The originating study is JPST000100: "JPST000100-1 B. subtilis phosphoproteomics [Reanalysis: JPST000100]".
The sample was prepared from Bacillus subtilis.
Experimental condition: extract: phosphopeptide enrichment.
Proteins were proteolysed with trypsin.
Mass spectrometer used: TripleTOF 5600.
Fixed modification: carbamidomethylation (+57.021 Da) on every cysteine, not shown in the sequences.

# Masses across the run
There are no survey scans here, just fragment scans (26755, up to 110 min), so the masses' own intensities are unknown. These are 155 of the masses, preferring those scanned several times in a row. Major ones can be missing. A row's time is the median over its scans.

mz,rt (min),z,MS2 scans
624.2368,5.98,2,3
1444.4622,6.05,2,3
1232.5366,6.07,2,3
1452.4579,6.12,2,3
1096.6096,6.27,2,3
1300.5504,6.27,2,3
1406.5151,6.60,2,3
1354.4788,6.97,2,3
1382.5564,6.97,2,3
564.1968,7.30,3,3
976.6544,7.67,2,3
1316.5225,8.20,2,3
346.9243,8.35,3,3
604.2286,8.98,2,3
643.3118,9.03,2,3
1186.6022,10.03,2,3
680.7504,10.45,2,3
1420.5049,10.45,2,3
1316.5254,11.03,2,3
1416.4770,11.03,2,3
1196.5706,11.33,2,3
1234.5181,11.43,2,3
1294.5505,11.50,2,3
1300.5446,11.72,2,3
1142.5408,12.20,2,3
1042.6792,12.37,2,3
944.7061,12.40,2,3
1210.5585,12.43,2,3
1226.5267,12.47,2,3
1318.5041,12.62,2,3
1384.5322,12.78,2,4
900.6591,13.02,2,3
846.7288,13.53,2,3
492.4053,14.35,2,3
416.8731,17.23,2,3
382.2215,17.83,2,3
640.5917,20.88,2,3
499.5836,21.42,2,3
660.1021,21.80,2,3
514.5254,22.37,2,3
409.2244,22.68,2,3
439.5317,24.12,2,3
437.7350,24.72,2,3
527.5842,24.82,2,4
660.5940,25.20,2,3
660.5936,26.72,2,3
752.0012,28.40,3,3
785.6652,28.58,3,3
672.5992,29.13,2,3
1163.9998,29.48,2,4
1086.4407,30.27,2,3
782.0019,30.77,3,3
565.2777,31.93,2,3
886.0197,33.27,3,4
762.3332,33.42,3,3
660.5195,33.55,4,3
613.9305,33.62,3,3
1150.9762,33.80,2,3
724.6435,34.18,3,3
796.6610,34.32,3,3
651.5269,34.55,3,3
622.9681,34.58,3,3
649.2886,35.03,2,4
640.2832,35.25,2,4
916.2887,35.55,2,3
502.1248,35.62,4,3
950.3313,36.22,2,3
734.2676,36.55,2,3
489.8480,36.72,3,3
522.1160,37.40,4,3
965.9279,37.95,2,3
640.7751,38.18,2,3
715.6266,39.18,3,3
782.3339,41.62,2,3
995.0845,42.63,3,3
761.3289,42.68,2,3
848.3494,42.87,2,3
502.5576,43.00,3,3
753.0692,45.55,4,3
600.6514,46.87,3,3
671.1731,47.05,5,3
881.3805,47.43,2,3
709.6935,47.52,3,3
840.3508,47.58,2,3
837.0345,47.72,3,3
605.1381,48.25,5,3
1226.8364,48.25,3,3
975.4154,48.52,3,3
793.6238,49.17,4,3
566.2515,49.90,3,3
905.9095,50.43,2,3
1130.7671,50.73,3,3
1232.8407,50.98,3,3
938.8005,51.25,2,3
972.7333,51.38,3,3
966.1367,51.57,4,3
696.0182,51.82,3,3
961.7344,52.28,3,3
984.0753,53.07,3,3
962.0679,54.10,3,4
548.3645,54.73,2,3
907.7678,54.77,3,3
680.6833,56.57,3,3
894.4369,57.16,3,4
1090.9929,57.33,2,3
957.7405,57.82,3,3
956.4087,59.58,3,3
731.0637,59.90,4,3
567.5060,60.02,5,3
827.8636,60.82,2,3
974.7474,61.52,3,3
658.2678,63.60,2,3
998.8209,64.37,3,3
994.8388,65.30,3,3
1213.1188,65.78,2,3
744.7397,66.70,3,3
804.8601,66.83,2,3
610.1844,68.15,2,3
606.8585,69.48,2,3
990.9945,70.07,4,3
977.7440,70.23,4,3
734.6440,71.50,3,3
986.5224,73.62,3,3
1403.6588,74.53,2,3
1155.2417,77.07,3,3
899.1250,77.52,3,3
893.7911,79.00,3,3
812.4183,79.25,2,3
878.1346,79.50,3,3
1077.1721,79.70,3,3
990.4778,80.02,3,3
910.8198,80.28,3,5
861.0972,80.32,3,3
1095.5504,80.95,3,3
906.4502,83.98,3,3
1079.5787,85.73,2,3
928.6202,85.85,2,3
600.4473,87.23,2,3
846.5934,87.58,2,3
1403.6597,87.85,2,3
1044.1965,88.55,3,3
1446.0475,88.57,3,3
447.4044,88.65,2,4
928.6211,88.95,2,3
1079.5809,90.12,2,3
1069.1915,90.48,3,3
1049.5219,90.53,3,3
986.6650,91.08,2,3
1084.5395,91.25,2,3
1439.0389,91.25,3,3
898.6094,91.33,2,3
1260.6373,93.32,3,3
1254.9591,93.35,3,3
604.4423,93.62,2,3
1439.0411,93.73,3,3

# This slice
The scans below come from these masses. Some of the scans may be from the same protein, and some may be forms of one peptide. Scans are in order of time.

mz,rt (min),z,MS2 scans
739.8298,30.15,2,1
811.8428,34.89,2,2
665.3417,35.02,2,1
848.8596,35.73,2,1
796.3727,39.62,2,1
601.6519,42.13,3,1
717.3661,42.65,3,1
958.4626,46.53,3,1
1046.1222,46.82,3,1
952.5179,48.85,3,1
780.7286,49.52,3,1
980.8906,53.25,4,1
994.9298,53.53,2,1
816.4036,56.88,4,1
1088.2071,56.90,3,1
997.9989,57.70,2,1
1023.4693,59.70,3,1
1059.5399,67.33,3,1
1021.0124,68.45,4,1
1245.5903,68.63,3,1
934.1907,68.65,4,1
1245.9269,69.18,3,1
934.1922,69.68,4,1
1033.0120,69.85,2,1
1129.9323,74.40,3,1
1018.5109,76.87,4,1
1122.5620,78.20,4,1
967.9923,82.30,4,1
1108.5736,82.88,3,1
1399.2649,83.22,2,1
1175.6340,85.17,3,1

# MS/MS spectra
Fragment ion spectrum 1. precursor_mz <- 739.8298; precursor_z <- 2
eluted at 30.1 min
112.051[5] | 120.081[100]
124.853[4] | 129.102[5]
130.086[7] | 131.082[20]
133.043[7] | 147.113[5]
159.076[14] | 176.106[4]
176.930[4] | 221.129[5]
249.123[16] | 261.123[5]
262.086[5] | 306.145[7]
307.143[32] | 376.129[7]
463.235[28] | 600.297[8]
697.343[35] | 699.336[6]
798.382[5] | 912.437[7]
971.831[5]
Matched peaks:
| m/z | ion |
|---|---|
| 147.113 | y1 |
| 307.143 | y2 |
| 463.235 | y4 |
| 600.297 | y5 |
| 697.343 | y6 |
| 798.382 | y7 |
| 912.437 | y8 |
| 159.076 | b2 |
| 306.145 | b3 |
| 129.102 | y1-H2O |
| 130.086 | y1-NH3 |
| 131.082 | a2 |
| 221.129 | int FT-CO |
| 249.123 | int FT |
| 262.086 | int TC |
| 376.129 | int TCN |
| 120.081 | imm(F) |
| 133.043 | imm(C(cam)) |
Top hit: SAFTCNTPHGVCK (almost certain, 99%)
Protein: DNA-directed RNA polymerase subunit beta' (rpoC, P37871)

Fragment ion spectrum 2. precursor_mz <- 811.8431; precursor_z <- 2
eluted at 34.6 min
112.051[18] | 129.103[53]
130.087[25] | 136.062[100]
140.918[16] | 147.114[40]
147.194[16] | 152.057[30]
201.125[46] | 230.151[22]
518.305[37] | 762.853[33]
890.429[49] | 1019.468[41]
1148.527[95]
Matched peaks:
| m/z | ion |
|---|---|
| 147.114 | y1 |
| 518.305 | b4 |
| 890.429 | b7 |
| 1019.468 | b8 |
| 1148.527 | b9 |
| 129.103 | y1-H2O |
| 130.087 | y1-NH3 |
| 230.151 | y2-H3PO4 |
| 762.853 | prec-H3PO4++ |
Top hit: RFTIQEDEEM[Oxidation]T[Phospho]K (almost certain, 99%)
Protein: Serine/threonine-protein kinase PrkC (prkC, O34507)

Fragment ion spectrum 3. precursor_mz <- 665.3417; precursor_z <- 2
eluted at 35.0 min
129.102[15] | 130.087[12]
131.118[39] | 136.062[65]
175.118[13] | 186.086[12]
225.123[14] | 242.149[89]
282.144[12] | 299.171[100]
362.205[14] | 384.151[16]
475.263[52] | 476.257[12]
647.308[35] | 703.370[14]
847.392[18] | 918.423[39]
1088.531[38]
Matched peaks:
| m/z | ion |
|---|---|
| 175.118 | y1 |
| 475.263 | y5 |
| 647.308 | y7 |
| 847.392 | y9 |
| 918.423 | y10 |
| 1088.531 | y12 |
| 242.149 | b2 |
| 299.171 | b3 |
| 225.123 | b2-NH3 |
| 282.144 | b3-NH3 |
| 186.086 | int QG |
Top hit: IQGIAAEGDVGSGR (almost certain, 99%)
Protein: Uncharacterized protein YlbA (ylbA, O34743)

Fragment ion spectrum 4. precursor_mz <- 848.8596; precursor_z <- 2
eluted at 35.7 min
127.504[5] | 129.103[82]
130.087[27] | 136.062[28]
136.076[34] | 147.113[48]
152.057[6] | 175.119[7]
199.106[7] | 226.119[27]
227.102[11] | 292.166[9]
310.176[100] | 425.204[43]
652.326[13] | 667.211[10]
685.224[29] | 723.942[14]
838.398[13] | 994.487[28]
Matched peaks:
| m/z | ion |
|---|---|
| 147.113 | y1 |
| 310.176 | y2 |
| 425.204 | y3 |
| 652.326 | y5 |
| 838.398 | y7 |
| 994.487 | y9 |
| 129.103 | y1-H2O |
| 130.087 | y1-NH3 |
| 292.166 | y2-H2O |
| 685.224 | b5-H2O |
| 136.076 | imm(Y) |
Top hit: ES[Phospho]DKYGVADNIDYK (about even, 50%) or ESDKY[Phospho]GVADNIDYK (less likely, 35%)
The site of the modification is ambiguous.
Protein: Sublancin immunity protein SunI (sunI, O31989)

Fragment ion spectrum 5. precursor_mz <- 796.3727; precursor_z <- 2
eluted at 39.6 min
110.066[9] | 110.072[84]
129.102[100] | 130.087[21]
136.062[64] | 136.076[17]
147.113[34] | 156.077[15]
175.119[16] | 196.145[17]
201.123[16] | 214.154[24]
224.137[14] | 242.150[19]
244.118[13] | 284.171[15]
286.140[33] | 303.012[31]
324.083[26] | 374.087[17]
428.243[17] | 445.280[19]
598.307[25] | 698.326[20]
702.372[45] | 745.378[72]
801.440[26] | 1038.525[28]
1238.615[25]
Matched peaks: nothing assigned
Top hit: no peptide assigned

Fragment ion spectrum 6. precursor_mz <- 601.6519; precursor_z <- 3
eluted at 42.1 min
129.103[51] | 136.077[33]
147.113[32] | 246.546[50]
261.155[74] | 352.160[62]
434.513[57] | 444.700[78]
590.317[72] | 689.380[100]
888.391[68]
Matched peaks:
| m/z | ion |
|---|---|
| 147.113 | y1 |
| 261.155 | y2 |
| 590.317 | y5 |
| 689.380 | y6 |
| 352.160 | b6++ |
| 888.391 | b8 |
| 444.700 | b8++ |
| 129.103 | y1-H2O |
Top hit: HLHEEGANLIVTDINK (highly likely, 90%)
Protein: Leucine dehydrogenase (yqiT, P54531)

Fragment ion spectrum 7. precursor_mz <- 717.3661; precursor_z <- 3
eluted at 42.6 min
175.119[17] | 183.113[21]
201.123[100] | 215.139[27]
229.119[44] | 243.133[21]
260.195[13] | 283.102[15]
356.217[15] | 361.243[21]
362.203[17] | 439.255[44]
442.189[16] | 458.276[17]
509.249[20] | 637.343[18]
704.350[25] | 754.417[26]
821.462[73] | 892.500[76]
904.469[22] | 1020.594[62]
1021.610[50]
Matched peaks:
| m/z | ion |
|---|---|
| 175.119 | y1 |
| 509.249 | y4 |
| 637.343 | y5 |
| 821.462 | y7 |
| 892.500 | y8 |
| 1020.594 | y9 |
| 754.417 | y14++ |
| 904.469 | y17++ |
| 229.119 | b2 |
| 201.123 | a2 |
Top hit: VENGNEATESVKAAIKNGYR (highly likely, 90%)
Protein: Glyoxal reductase (yvgN, O32210)

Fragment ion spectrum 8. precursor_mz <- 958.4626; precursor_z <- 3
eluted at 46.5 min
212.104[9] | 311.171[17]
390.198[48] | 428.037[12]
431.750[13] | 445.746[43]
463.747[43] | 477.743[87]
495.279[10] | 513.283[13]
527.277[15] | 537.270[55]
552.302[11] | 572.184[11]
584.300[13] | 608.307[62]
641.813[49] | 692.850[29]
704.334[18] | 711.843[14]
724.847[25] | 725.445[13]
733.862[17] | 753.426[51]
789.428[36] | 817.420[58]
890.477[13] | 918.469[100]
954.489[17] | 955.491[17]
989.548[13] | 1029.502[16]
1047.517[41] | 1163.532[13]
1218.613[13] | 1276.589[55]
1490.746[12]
Matched peaks:
| m/z | ion |
|---|---|
| 390.198 | y4 |
| 537.270 | y5 |
| 608.307 | y6 |
| 918.469 | y9 |
| 1047.517 | y10 |
| 1276.589 | y12 |
| 704.334 | b6 |
| 817.420 | b7 |
| 954.489 | b8 |
| 477.743 | b8++ |
| 527.277 | b9++ |
| 584.300 | b10++ |
| 641.813 | b11++ |
| 1029.502 | y10-H2O |
| 753.426 | b7-CH4SO |
| 989.548 | b9-CH4SO |
| 733.862 | b13-H2O++ |
| 789.428 | a7 |
| 212.104 | int PN |
| 311.171 | int PNV |
| 955.491 | b8 isotope |
Top hit: RIETGM[Oxidation]IHVNDTTINDEPNVAFGGEK (highly likely, 90%)
Protein: Benzaldehyde dehydrogenase YfmT (yfmT, O06478)

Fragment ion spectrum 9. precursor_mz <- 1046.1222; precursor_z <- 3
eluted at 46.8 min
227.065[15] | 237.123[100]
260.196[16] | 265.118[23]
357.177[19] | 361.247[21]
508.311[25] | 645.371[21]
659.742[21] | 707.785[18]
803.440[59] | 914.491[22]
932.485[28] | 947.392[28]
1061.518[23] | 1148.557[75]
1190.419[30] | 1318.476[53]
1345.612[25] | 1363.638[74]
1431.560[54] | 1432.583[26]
Matched peaks:
| m/z | ion |
|---|---|
| 260.196 | y2 |
| 361.247 | y3 |
| 508.311 | y4 |
| 645.371 | y5 |
| 803.440 | y7 |
| 932.485 | y8 |
| 1061.518 | y9 |
| 1148.557 | y10 |
| 1363.638 | y12 |
| 265.118 | b2 |
| 947.392 | b9 |
| 1190.419 | b10 |
| 1318.476 | b11 |
| 659.742 | b11++ |
| 1431.560 | b12 |
| 237.123 | a2 |
| 357.177 | int LQD |
Top hit: TYGTGTHNDY[Phospho]QLQDVSQSEEGTHFTIK (about even, 55%) or TYGT[Phospho]GTHNDYQLQDVSQSEEGTHFTIK (less likely, 15%) or TYGTGT[Phospho]HNDYQLQDVSQSEEGTHFTIK (less likely, 15%) or TY[Phospho]GTGTHNDYQLQDVSQSEEGTHFTIK (less likely, 10%)
The site of the modification is ambiguous.
Protein: UDP-N-acetylmuramoyl-tripeptide--D-alanyl-D-alanine ligase (murF, P96613)

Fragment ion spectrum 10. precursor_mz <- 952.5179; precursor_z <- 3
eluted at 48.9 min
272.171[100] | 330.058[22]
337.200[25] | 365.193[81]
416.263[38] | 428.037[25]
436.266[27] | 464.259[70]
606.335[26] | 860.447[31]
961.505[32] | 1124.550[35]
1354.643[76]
Matched peaks:
| m/z | ion |
|---|---|
| 416.263 | y3 |
| 860.447 | y7 |
| 961.505 | y8 |
| 1124.550 | y9 |
| 1354.643 | y11 |
| 365.193 | b4 |
| 464.259 | b5 |
| 337.200 | a4 |
| 436.266 | a5 |
Top hit: VAGHVLQIGAVKAEKTEYTSIEDLQR (highly likely, 90%)
Protein: Chorismate synthase (aroC, P31104)

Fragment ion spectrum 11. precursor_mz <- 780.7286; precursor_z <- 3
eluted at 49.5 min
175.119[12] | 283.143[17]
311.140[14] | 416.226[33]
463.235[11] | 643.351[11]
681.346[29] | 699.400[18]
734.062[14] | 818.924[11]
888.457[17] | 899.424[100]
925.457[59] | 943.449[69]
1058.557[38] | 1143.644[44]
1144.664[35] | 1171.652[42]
Matched peaks:
| m/z | ion |
|---|---|
| 175.119 | y1 |
| 643.351 | b5 |
| 416.226 | b7++ |
| 888.457 | b8 |
| 1058.557 | b10 |
| 1171.652 | b11 |
| 943.449 | y9-H3PO4 |
Top hit: IRFPETSGIGIKPVS[Phospho]EEGTSR (about even, 40%) or IRFPETSGIGIKPVSEEGTS[Phospho]R (less likely, 30%) or IRFPETSGIGIKPVSEEGT[Phospho]SR (less likely, 15%)
The site of the modification is ambiguous.
Protein: Isocitrate dehydrogenase [NADP] (icd, P39126)

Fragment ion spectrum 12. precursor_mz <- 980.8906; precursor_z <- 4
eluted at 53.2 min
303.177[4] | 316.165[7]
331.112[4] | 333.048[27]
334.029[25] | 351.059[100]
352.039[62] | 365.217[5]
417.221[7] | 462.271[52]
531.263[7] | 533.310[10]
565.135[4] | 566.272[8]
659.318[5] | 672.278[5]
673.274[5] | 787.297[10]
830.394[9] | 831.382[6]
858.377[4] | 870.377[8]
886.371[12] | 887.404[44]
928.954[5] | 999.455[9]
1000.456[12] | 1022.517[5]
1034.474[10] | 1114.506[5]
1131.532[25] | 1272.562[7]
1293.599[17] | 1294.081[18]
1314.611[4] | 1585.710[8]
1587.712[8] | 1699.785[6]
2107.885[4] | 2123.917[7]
Matched peaks: nothing assigned
Top hit: unidentified

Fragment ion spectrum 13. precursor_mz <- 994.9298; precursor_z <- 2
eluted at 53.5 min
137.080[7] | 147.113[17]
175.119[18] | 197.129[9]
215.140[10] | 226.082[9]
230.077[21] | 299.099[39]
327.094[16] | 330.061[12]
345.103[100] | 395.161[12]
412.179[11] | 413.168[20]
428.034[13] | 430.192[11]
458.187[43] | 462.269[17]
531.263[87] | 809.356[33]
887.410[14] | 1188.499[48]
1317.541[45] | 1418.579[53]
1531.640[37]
Matched peaks:
| m/z | ion |
|---|---|
| 175.119 | y1 |
| 531.263 | y5 |
| 809.356 | y7 |
| 1188.499 | y10 |
| 1317.541 | y11 |
| 1418.579 | y12 |
| 230.077 | b3 |
| 345.103 | b4 |
| 458.187 | b5 |
| 327.094 | b4-H2O |
| 430.192 | a5 |
| 197.129 | int LT-H2O |
| 215.140 | int LT |
Top hit: N[Deamidated]GGDILTESYEYDANGNR (highly likely, 95%)
Protein: tRNA nuclease WapA (wapA, Q07833)

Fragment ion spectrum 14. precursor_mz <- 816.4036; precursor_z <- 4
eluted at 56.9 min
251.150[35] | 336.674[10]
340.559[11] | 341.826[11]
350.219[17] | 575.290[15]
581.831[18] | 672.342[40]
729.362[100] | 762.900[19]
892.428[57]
Matched peaks:
| m/z | ion |
|---|---|
| 575.290 | y5 |
| 672.342 | y6 |
| 336.674 | y6++ |
| 729.362 | y7 |
| 892.428 | y8 |
| 251.150 | b2 |
| 350.219 | b3 |
| 762.900 | b14++ |
Top hit: IHVKPTQMIGGYAQLSYGFNYYGPTGNQR with an M+2 precursor (more likely than not, 70%) or IHVKPTQMIGGYAQLSYGFN[Deamidated]YYGPTGNQR with an M+1 precursor (less likely, 20%)
The 1 Da shift has two readings: isotope or deamidation.
Protein: Nitrate reductase alpha chain (narG, P42175)

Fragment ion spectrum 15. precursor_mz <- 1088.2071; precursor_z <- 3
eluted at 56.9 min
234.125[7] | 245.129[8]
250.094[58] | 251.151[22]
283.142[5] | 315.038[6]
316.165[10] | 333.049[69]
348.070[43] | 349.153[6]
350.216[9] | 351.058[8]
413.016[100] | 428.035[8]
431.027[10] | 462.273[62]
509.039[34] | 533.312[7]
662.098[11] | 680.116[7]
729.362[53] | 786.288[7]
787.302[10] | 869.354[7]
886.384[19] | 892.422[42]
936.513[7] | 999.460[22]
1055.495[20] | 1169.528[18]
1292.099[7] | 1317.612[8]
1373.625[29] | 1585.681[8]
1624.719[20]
Matched peaks:
| m/z | ion |
|---|---|
| 729.362 | y7 |
| 892.422 | y8 |
| 1055.495 | y9 |
| 1169.528 | y10 |
| 1373.625 | y12 |
| 251.151 | b2 |
| 350.216 | b3 |
| 349.153 | int GGYA |
Top hit: IHVKPTQMIGGYAQLSYGFNYYGPTGNQR with an M+2 precursor (highly likely, 85%) or anything else (less likely, 15%)
Protein: Nitrate reductase alpha chain (narG, P42175)

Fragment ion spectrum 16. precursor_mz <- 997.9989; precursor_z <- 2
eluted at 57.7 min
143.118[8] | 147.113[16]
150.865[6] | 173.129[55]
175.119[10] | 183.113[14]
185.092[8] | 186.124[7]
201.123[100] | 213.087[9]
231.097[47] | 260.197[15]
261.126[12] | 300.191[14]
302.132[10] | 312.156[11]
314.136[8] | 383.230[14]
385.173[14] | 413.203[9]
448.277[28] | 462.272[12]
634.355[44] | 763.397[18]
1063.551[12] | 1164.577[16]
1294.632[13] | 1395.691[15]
Matched peaks:
| m/z | ion |
|---|---|
| 147.113 | y1 |
| 260.197 | y2 |
| 448.277 | y4 |
| 634.355 | y5 |
| 763.397 | y6 |
| 201.123 | b2 |
| 300.191 | b3 |
| 183.113 | b2-H2O |
| 383.230 | b4-H2O |
| 173.129 | a2 |
| 213.087 | int TE-H2O |
| 231.097 | int TE |
| 302.132 | int TEA |
Top hit: SIVTEATETSNVEWSTLK (almost certain, 99%)
Protein: Ribonuclease J2 (rnjB, O31760)

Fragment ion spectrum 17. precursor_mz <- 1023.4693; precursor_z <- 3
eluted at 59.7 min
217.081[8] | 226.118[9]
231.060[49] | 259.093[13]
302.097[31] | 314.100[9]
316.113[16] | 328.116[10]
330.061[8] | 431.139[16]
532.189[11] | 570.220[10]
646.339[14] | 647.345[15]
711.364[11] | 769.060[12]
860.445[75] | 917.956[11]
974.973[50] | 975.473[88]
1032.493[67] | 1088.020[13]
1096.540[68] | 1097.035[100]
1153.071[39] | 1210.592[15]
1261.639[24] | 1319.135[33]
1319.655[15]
Matched peaks:
| m/z | ion |
|---|---|
| 646.339 | y11++ |
| 860.445 | y14++ |
| 917.956 | y15++ |
| 974.973 | y16++ |
| 1032.493 | y17++ |
| 1096.540 | y18++ |
| 1153.071 | y19++ |
| 1210.592 | y20++ |
| 231.060 | b2 |
| 302.097 | b3 |
| 431.139 | b4 |
| 1088.020 | y18-NH3++ |
| 217.081 | int DT |
| 316.113 | int DAE |
| 975.473 | y16++ isotope |
| 1097.035 | y18++ isotope |
Top hit: DDAEDTDIKDNDWIECFNRNGVVVAR with an M+2 precursor (highly likely, 90%)
Protein: Nitrate reductase alpha chain (narG, P42175)

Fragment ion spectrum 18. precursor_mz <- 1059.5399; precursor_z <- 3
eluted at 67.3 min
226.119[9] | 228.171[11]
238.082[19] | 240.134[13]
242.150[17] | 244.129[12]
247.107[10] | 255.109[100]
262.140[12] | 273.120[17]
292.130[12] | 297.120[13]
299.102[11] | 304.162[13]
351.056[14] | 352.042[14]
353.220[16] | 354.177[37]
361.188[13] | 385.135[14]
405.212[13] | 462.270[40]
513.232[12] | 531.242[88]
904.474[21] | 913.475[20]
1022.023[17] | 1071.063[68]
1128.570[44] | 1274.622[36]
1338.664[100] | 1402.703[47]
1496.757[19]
Matched peaks:
| m/z | ion |
|---|---|
| 904.474 | y10 |
| 1071.063 | y21++ |
| 1128.570 | y22++ |
| 1338.664 | y26++ |
| 1402.703 | y27++ |
| 273.120 | b3 |
| 255.109 | b3-H2O |
| 354.177 | b4-H2O |
| 226.119 | int GVS-H2O |
| 228.171 | int VK |
| 244.129 | int GVS |
| 292.130 | int GSF |
Top hit: NASVKGSFEDVSFYVRSGEIVGVSGLMGAGR with an M+1 precursor (about even, 60%) or anything else (about even, 40%)
Protein: Ribose import ATP-binding protein RbsA (rbsA, P36947), if the peptide is right

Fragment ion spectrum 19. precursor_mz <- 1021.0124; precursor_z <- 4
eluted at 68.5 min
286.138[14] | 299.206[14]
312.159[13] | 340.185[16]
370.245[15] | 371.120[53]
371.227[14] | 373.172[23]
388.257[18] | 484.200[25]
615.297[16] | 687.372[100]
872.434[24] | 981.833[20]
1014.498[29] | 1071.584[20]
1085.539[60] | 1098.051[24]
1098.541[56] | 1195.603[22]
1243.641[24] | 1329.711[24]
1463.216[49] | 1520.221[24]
Matched peaks:
| m/z | ion |
|---|---|
| 388.257 | y3 |
| 687.372 | y6 |
| 872.434 | y8 |
| 1098.051 | y20++ |
| 1243.641 | y22++ |
| 1520.221 | y27++ |
| 615.297 | b6 |
| 370.245 | y3-H2O |
| 371.227 | y3-NH3 |
| 286.138 | int GDL |
| 373.172 | int SGDL |
Top hit: LIESGDLVTLDFGAYYKGYCSDITRTVAVGQPSDQLK with an M+1 precursor (about even, 55%) or LIESGDLVTLDFGAYYKGYCSDITRTVAVGQ[Deamidated]PSDQLK (less likely, 5%) or anything else (about even, 40%)
The 1 Da shift has two readings: isotope or deamidation.
Protein: Uncharacterized peptidase YqhT (yqhT, P54518), if the peptide is right

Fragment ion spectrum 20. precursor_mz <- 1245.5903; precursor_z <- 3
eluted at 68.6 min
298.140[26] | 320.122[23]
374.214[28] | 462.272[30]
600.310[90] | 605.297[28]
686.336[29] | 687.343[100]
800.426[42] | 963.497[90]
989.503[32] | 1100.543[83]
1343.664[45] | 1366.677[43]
Matched peaks: nothing assigned
Top hit: unassigned

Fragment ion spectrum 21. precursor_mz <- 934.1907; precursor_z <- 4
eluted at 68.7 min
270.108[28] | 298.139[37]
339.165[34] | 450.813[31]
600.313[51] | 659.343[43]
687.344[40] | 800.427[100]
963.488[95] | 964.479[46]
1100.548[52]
Matched peaks: nothing assigned
Top hit: unassigned

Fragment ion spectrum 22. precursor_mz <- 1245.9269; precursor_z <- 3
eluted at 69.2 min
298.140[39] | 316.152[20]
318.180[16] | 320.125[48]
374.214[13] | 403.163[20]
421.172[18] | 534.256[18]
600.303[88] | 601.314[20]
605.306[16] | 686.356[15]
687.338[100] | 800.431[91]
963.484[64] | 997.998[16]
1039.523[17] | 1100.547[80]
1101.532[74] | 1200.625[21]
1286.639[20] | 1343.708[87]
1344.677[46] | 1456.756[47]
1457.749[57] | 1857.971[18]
Matched peaks:
| m/z | ion |
|---|---|
| 374.214 | y3 |
| 600.303 | y5 |
| 687.338 | y6 |
| 800.431 | y7 |
| 963.484 | y8 |
| 1100.547 | y9 |
| 1286.639 | y11 |
| 1456.756 | y13 |
| 1857.971 | y17 |
| 997.998 | y18++ |
| 316.152 | b3 |
| 1039.523 | y19-H3PO4++ |
| 298.140 | b3-H2O |
| 686.356 | b7-H2O |
| 318.180 | int FGI |
| 320.125 | int DFG |
| 421.172 | int TDFG |
| 1457.749 | y13 isotope |
Top hit: VTDFGIAT[Phospho]ALSSTTIT[Phospho]HTNSVLGSVHYLSPEQAR with an M+2 precursor (less likely, 15%) or VTDFGIATALS[Phospho]STTIT[Phospho]HTNSVLGSVHYLSPEQAR with an M+2 precursor (less likely, 15%) or VTDFGIATALSS[Phospho]TTIT[Phospho]HTNSVLGSVHYLSPEQAR with an M+2 precursor (less likely, 10%) or VTDFGIATALSST[Phospho]TIT[Phospho]HTNSVLGSVHYLSPEQAR with an M+2 precursor (less likely, 10%) or anything else (about even, 50%)
The site of the modification is ambiguous.
Protein: Serine/threonine-protein kinase PrkC (prkC, O34507), if the peptide is right

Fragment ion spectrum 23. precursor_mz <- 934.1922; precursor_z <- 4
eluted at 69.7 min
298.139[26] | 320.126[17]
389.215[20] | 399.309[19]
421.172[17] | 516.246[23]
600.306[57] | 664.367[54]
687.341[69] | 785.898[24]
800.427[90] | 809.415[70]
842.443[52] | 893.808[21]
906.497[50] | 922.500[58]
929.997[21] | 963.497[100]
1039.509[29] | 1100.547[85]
Matched peaks: nothing assigned
Top hit: no reliable match

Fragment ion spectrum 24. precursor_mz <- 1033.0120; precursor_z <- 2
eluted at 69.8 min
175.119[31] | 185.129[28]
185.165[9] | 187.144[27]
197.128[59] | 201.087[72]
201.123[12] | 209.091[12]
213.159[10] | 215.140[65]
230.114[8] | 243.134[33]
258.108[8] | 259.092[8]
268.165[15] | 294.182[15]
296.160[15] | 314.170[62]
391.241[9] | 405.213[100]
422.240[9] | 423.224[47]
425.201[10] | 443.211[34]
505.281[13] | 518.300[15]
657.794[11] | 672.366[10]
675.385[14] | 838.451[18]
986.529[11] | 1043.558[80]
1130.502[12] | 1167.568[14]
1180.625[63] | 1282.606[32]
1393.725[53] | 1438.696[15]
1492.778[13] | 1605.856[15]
Matched peaks:
| m/z | ion |
|---|---|
| 391.241 | y3 |
| 505.281 | y4 |
| 675.385 | y6 |
| 838.451 | y7 |
| 1167.568 | y10 |
| 1282.606 | y11 |
| 1438.696 | y13 |
| 243.134 | b2 |
| 314.170 | b3 |
| 443.211 | b4 |
| 296.160 | b3-H2O |
| 425.201 | b4-H2O |
| 215.140 | a2 |
Top hit: ELAEIAGVDAEEYGLNMLK (almost certain, 99%)
Protein: Manganese-dependent inorganic pyrophosphatase (ppaC, P37487)

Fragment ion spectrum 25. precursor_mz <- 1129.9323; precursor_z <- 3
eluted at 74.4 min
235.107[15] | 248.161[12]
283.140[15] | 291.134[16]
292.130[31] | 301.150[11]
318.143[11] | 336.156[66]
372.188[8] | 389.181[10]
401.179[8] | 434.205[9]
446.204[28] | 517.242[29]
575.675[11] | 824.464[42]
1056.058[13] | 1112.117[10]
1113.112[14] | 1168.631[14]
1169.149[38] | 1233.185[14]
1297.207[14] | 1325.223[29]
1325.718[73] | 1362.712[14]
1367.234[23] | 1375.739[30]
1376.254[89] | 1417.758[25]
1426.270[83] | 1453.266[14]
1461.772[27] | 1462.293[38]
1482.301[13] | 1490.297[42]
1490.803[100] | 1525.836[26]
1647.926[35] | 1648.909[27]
Matched peaks: nothing assigned
Top hit: not identified

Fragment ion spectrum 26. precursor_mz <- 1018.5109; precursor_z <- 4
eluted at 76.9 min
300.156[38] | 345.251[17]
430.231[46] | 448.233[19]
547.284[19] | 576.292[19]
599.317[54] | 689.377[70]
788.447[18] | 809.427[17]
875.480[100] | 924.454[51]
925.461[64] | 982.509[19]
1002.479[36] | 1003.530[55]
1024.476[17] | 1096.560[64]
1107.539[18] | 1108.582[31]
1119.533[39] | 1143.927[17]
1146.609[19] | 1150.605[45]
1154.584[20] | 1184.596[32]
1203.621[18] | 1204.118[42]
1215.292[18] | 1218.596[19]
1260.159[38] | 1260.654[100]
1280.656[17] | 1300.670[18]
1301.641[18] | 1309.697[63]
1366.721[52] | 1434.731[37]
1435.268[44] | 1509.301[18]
Matched peaks:
| m/z | ion |
|---|---|
| 448.233 | y3 |
| 576.292 | y4 |
| 689.377 | y5 |
| 788.447 | y6 |
| 875.480 | y7 |
| 1003.530 | y8 |
| 1150.605 | y9 |
| 1096.560 | y19++ |
| 1203.621 | y21++ |
| 1260.159 | y22++ |
| 1309.697 | y23++ |
| 300.156 | b3 |
| 1300.670 | y23-H2O++ |
| 1204.118 | y21++ isotope |
| 1260.654 | y22++ isotope |
Top hit: LEGEVDGPEEFHLVIVDNGRSNILGTEFQSVLQCIR with an M+1 precursor (less likely, 25%) or LEGEVDGPEEFHLVIVDN[Deamidated]GRSNILGTEFQSVLQCIR (less likely, 15%) or LEGEVDGPEEFHLVIVDNGRSN[Deamidated]ILGTEFQSVLQCIR (less likely, 5%) or anything else (about even, 55%)
Protein: Lactate utilization protein B (lutB, O07021), if the peptide is right

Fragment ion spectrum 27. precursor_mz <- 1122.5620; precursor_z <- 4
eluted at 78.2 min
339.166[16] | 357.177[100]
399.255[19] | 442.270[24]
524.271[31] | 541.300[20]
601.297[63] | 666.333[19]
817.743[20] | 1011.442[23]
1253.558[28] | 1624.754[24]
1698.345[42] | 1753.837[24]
Matched peaks:
| m/z | ion |
|---|---|
| 666.333 | y5 |
| 1011.442 | y8 |
| 1253.558 | y10 |
| 1624.754 | y13 |
| 357.177 | b3 |
| 541.300 | b5 |
| 339.166 | b3-H2O |
| 524.271 | b5-NH3 |
Top hit: LENIAIPDPKPAMFYEAEEFVTLIKENKLESEENTFER with an M+3 precursor (about even, 50%) or LENIAIPDPKPAMFYEAEEFVTLIKEN[Deamidated]KLESEENTFER with an M+2 precursor (less likely, 5%) or anything else (about even, 45%)
The 1 Da shift has two readings: isotope or deamidation.
Protein: scyllo-inositol 2-dehydrogenase (NADP(+)) IolU (iolU, O05265), if the peptide is right

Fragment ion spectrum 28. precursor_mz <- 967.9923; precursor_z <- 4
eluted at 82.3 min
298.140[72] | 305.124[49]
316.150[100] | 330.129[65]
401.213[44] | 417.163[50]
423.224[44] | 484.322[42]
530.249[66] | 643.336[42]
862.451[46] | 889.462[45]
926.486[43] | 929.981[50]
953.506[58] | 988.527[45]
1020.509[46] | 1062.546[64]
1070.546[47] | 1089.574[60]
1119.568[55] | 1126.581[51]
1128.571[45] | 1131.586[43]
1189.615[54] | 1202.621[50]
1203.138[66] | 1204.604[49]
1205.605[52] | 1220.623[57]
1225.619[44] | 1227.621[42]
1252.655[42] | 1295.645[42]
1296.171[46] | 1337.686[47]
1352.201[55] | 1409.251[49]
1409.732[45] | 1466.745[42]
Matched peaks:
| m/z | ion |
|---|---|
| 401.213 | y3 |
| 530.249 | y4 |
| 643.336 | y5 |
| 1020.509 | y8 |
| 1119.568 | y9 |
| 1295.645 | y23++ |
| 1352.201 | y24++ |
Top hit: LETEDYDAIILAAAGLSRMGWKQDVVTEFLEPER with an M+3 precursor (about even, 60%) or anything else (about even, 40%)
Protein: Porphobilinogen deaminase (hemC, P16616), if the peptide is right

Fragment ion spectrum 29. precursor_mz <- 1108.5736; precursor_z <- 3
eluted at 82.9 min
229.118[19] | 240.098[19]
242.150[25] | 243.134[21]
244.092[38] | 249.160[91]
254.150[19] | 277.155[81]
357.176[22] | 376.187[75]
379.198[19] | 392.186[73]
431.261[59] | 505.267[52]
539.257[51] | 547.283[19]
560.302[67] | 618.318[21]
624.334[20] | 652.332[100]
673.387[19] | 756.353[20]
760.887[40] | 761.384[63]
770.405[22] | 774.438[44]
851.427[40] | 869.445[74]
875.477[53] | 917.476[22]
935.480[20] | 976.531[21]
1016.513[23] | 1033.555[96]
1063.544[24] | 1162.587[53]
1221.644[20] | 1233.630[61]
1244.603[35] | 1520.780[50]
Matched peaks:
| m/z | ion |
|---|---|
| 431.261 | y4 |
| 560.302 | y5 |
| 673.387 | y6 |
| 774.438 | y7 |
| 875.477 | y8 |
| 976.531 | y9 |
| 1033.555 | y10 |
| 1162.587 | y11 |
| 1233.630 | y12 |
| 277.155 | b2 |
| 505.267 | b4 |
| 652.332 | b5 |
| 935.480 | b8 |
| 1063.544 | b10 |
| 1520.780 | b14 |
| 1016.513 | y10-NH3 |
| 917.476 | b8-H2O |
| 249.160 | a2 |
| 624.334 | a5 |
| 229.118 | int LD |
| 243.134 | int LE |
| 244.092 | int EN |
| 357.176 | int ENL |
| 376.187 | int LDF |
Top hit: IYLDFPSVGATENLIMAAALAEGTTTLENVAK (highly likely, 90%)
Protein: UDP-N-acetylglucosamine 1-carboxyvinyltransferase 1 (murAA, P70965)

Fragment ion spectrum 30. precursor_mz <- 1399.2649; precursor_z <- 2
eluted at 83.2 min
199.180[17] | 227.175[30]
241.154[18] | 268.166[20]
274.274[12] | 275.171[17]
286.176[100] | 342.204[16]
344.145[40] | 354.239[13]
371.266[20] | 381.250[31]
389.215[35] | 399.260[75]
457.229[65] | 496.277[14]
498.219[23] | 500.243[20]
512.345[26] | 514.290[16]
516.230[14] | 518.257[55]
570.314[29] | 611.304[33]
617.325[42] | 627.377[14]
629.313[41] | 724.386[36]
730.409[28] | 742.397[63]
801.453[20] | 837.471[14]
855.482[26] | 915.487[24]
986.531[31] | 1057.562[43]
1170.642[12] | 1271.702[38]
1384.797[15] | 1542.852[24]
Matched peaks:
| m/z | ion |
|---|---|
| 275.171 | y3 |
| 389.215 | y4 |
| 518.257 | y5 |
| 617.325 | y6 |
| 730.409 | y7 |
| 801.453 | y8 |
| 915.487 | y9 |
| 986.531 | y10 |
| 1057.562 | y11 |
| 1170.642 | y12 |
| 1271.702 | y13 |
| 1542.852 | y16 |
| 286.176 | b3 |
| 399.260 | b4 |
| 512.345 | b5 |
| 627.377 | b6 |
| 742.397 | b7 |
| 855.482 | b8 |
| 500.243 | y5-H2O |
| 268.166 | b3-H2O |
| 381.250 | b4-H2O |
| 724.386 | b7-H2O |
| 837.471 | b8-H2O |
| 371.266 | a4 |
| 199.180 | int IL-CO |
| 227.175 | int IL |
| 342.204 | int LID |
| 344.145 | int IDD |
| 457.229 | int LIDD |
Top hit: TAILIDDIIDTAGTITLAANALVENGAK (almost certain, 99%)
Protein: Ribose-phosphate pyrophosphokinase (prs, P14193)

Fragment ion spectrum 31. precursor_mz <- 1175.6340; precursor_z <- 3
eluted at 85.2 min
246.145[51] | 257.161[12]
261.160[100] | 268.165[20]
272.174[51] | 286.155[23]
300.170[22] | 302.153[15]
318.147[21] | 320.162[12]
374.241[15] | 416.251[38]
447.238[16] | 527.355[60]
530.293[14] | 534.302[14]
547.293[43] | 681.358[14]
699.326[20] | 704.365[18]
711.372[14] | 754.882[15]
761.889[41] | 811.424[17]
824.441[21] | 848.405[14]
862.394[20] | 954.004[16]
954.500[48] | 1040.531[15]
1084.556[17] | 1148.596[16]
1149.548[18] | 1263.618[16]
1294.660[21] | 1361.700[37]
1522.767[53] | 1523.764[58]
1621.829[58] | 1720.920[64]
Matched peaks:
| m/z | ion |
|---|---|
| 246.145 | y3 |
| 416.251 | y5 |
| 261.160 | b2 |
| 374.241 | b3 |
| 824.441 | b7 |
| 1294.660 | b10 |
| 704.365 | b11++ |
| 1522.767 | b12 |
| 761.889 | b12++ |
| 1621.829 | b13 |
| 811.424 | b13++ |
| 1720.920 | b14 |
| 954.004 | b15++ |
| 530.293 | b5-H2O |
| 272.174 | int WI-CO |
| 286.155 | int VW |
| 300.170 | int WI |
| 318.147 | int LM[Oxidation]G |
| 320.162 | int GVY |
| 447.238 | int WIF |
| 954.500 | b15++ isotope |
| 1523.764 | b12 isotope |
Top hit: IFISSLYWHFLDVVWIFIFTGVYLM[Oxidation]GLGGL with an M+2 precursor (more likely than not, 70%) or IFISSLYWHFLDVVW[Oxidation]IFIFTGVYLMGLGGL with an M+2 precursor (less likely, 15%)
The site of the modification is ambiguous.
Protein: Quinol oxidase subunit 3 (qoxC, P34958)

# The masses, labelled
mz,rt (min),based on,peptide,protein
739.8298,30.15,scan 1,SAFTCNTPHGVCK,rpoC
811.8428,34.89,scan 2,RFTIQEDEEM[Oxidation]T[Phospho]K,prkC
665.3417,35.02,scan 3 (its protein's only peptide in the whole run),IQGIAAEGDVGSGR,ylbA (rests on one peptide)
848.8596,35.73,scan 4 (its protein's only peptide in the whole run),ES[Phospho]DKYGVADNIDYK (site uncertain),sunI (rests on one peptide)
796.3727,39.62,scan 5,unlabelled,-
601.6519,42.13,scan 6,HLHEEGANLIVTDINK,yqiT
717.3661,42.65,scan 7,VENGNEATESVKAAIKNGYR,yvgN
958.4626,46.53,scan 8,RIETGM[Oxidation]IHVNDTTINDEPNVAFGGEK,yfmT
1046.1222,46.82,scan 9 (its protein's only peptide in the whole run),TYGTGTHNDY[Phospho]QLQDVSQSEEGTHFTIK (site uncertain),murF (rests on one peptide)
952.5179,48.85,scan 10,VAGHVLQIGAVKAEKTEYTSIEDLQR,aroC
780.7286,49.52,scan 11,IRFPETSGIGIKPVS[Phospho]EEGTSR (site uncertain),icd
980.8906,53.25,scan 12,unlabelled,-
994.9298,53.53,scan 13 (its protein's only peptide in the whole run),N[Deamidated]GGDILTESYEYDANGNR,wapA (rests on one peptide)
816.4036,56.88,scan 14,IHVKPTQMIGGYAQLSYGFNYYGPTGNQR with an M+2 precursor (uncertain),narG
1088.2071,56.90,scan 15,IHVKPTQMIGGYAQLSYGFNYYGPTGNQR with an M+2 precursor,narG
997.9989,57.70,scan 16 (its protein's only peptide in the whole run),SIVTEATETSNVEWSTLK,rnjB (rests on one peptide)
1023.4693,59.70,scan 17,DDAEDTDIKDNDWIECFNRNGVVVAR with an M+2 precursor,narG
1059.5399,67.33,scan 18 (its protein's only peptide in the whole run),NASVKGSFEDVSFYVRSGEIVGVSGLMGAGR with an M+1 precursor (uncertain),"rbsA, if the peptide is right (rests on one peptide)"
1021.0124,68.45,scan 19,LIESGDLVTLDFGAYYKGYCSDITRTVAVGQPSDQLK with an M+1 precursor (uncertain),"yqhT, if the peptide is right"
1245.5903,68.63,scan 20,unlabelled,-
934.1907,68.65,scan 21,unlabelled,-
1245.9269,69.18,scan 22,VTDFGIAT[Phospho]ALSSTTIT[Phospho]HTNSVLGSVHYLSPEQAR with an M+2 precursor (only a guess),"prkC, if the peptide is right"
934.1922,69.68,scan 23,unlabelled,-
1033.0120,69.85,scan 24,ELAEIAGVDAEEYGLNMLK,ppaC
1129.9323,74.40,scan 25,unlabelled,-
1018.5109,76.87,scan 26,LEGEVDGPEEFHLVIVDNGRSNILGTEFQSVLQCIR with an M+1 precursor (only a guess),"lutB, if the peptide is right"
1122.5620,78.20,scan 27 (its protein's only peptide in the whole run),LENIAIPDPKPAMFYEAEEFVTLIKENKLESEENTFER with an M+3 precursor (uncertain),"iolU, if the peptide is right (rests on one peptide)"
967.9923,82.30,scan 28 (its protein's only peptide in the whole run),LETEDYDAIILAAAGLSRMGWKQDVVTEFLEPER with an M+3 precursor (uncertain),"hemC, if the peptide is right (rests on one peptide)"
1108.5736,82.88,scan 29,IYLDFPSVGATENLIMAAALAEGTTTLENVAK,murAA
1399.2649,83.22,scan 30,TAILIDDIIDTAGTITLAANALVENGAK,prs
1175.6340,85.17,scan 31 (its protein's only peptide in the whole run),IFISSLYWHFLDVVWIFIFTGVYLM[Oxidation]GLGGL with an M+2 precursor (site uncertain),qoxC (rests on one peptide)

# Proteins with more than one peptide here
- Scans 14, 15 and 17: 2 peptides of Nitrate reductase alpha chain (narG, P42175). These scans cover residues 1115-1140 and 1183-1211 of its 1228 residues.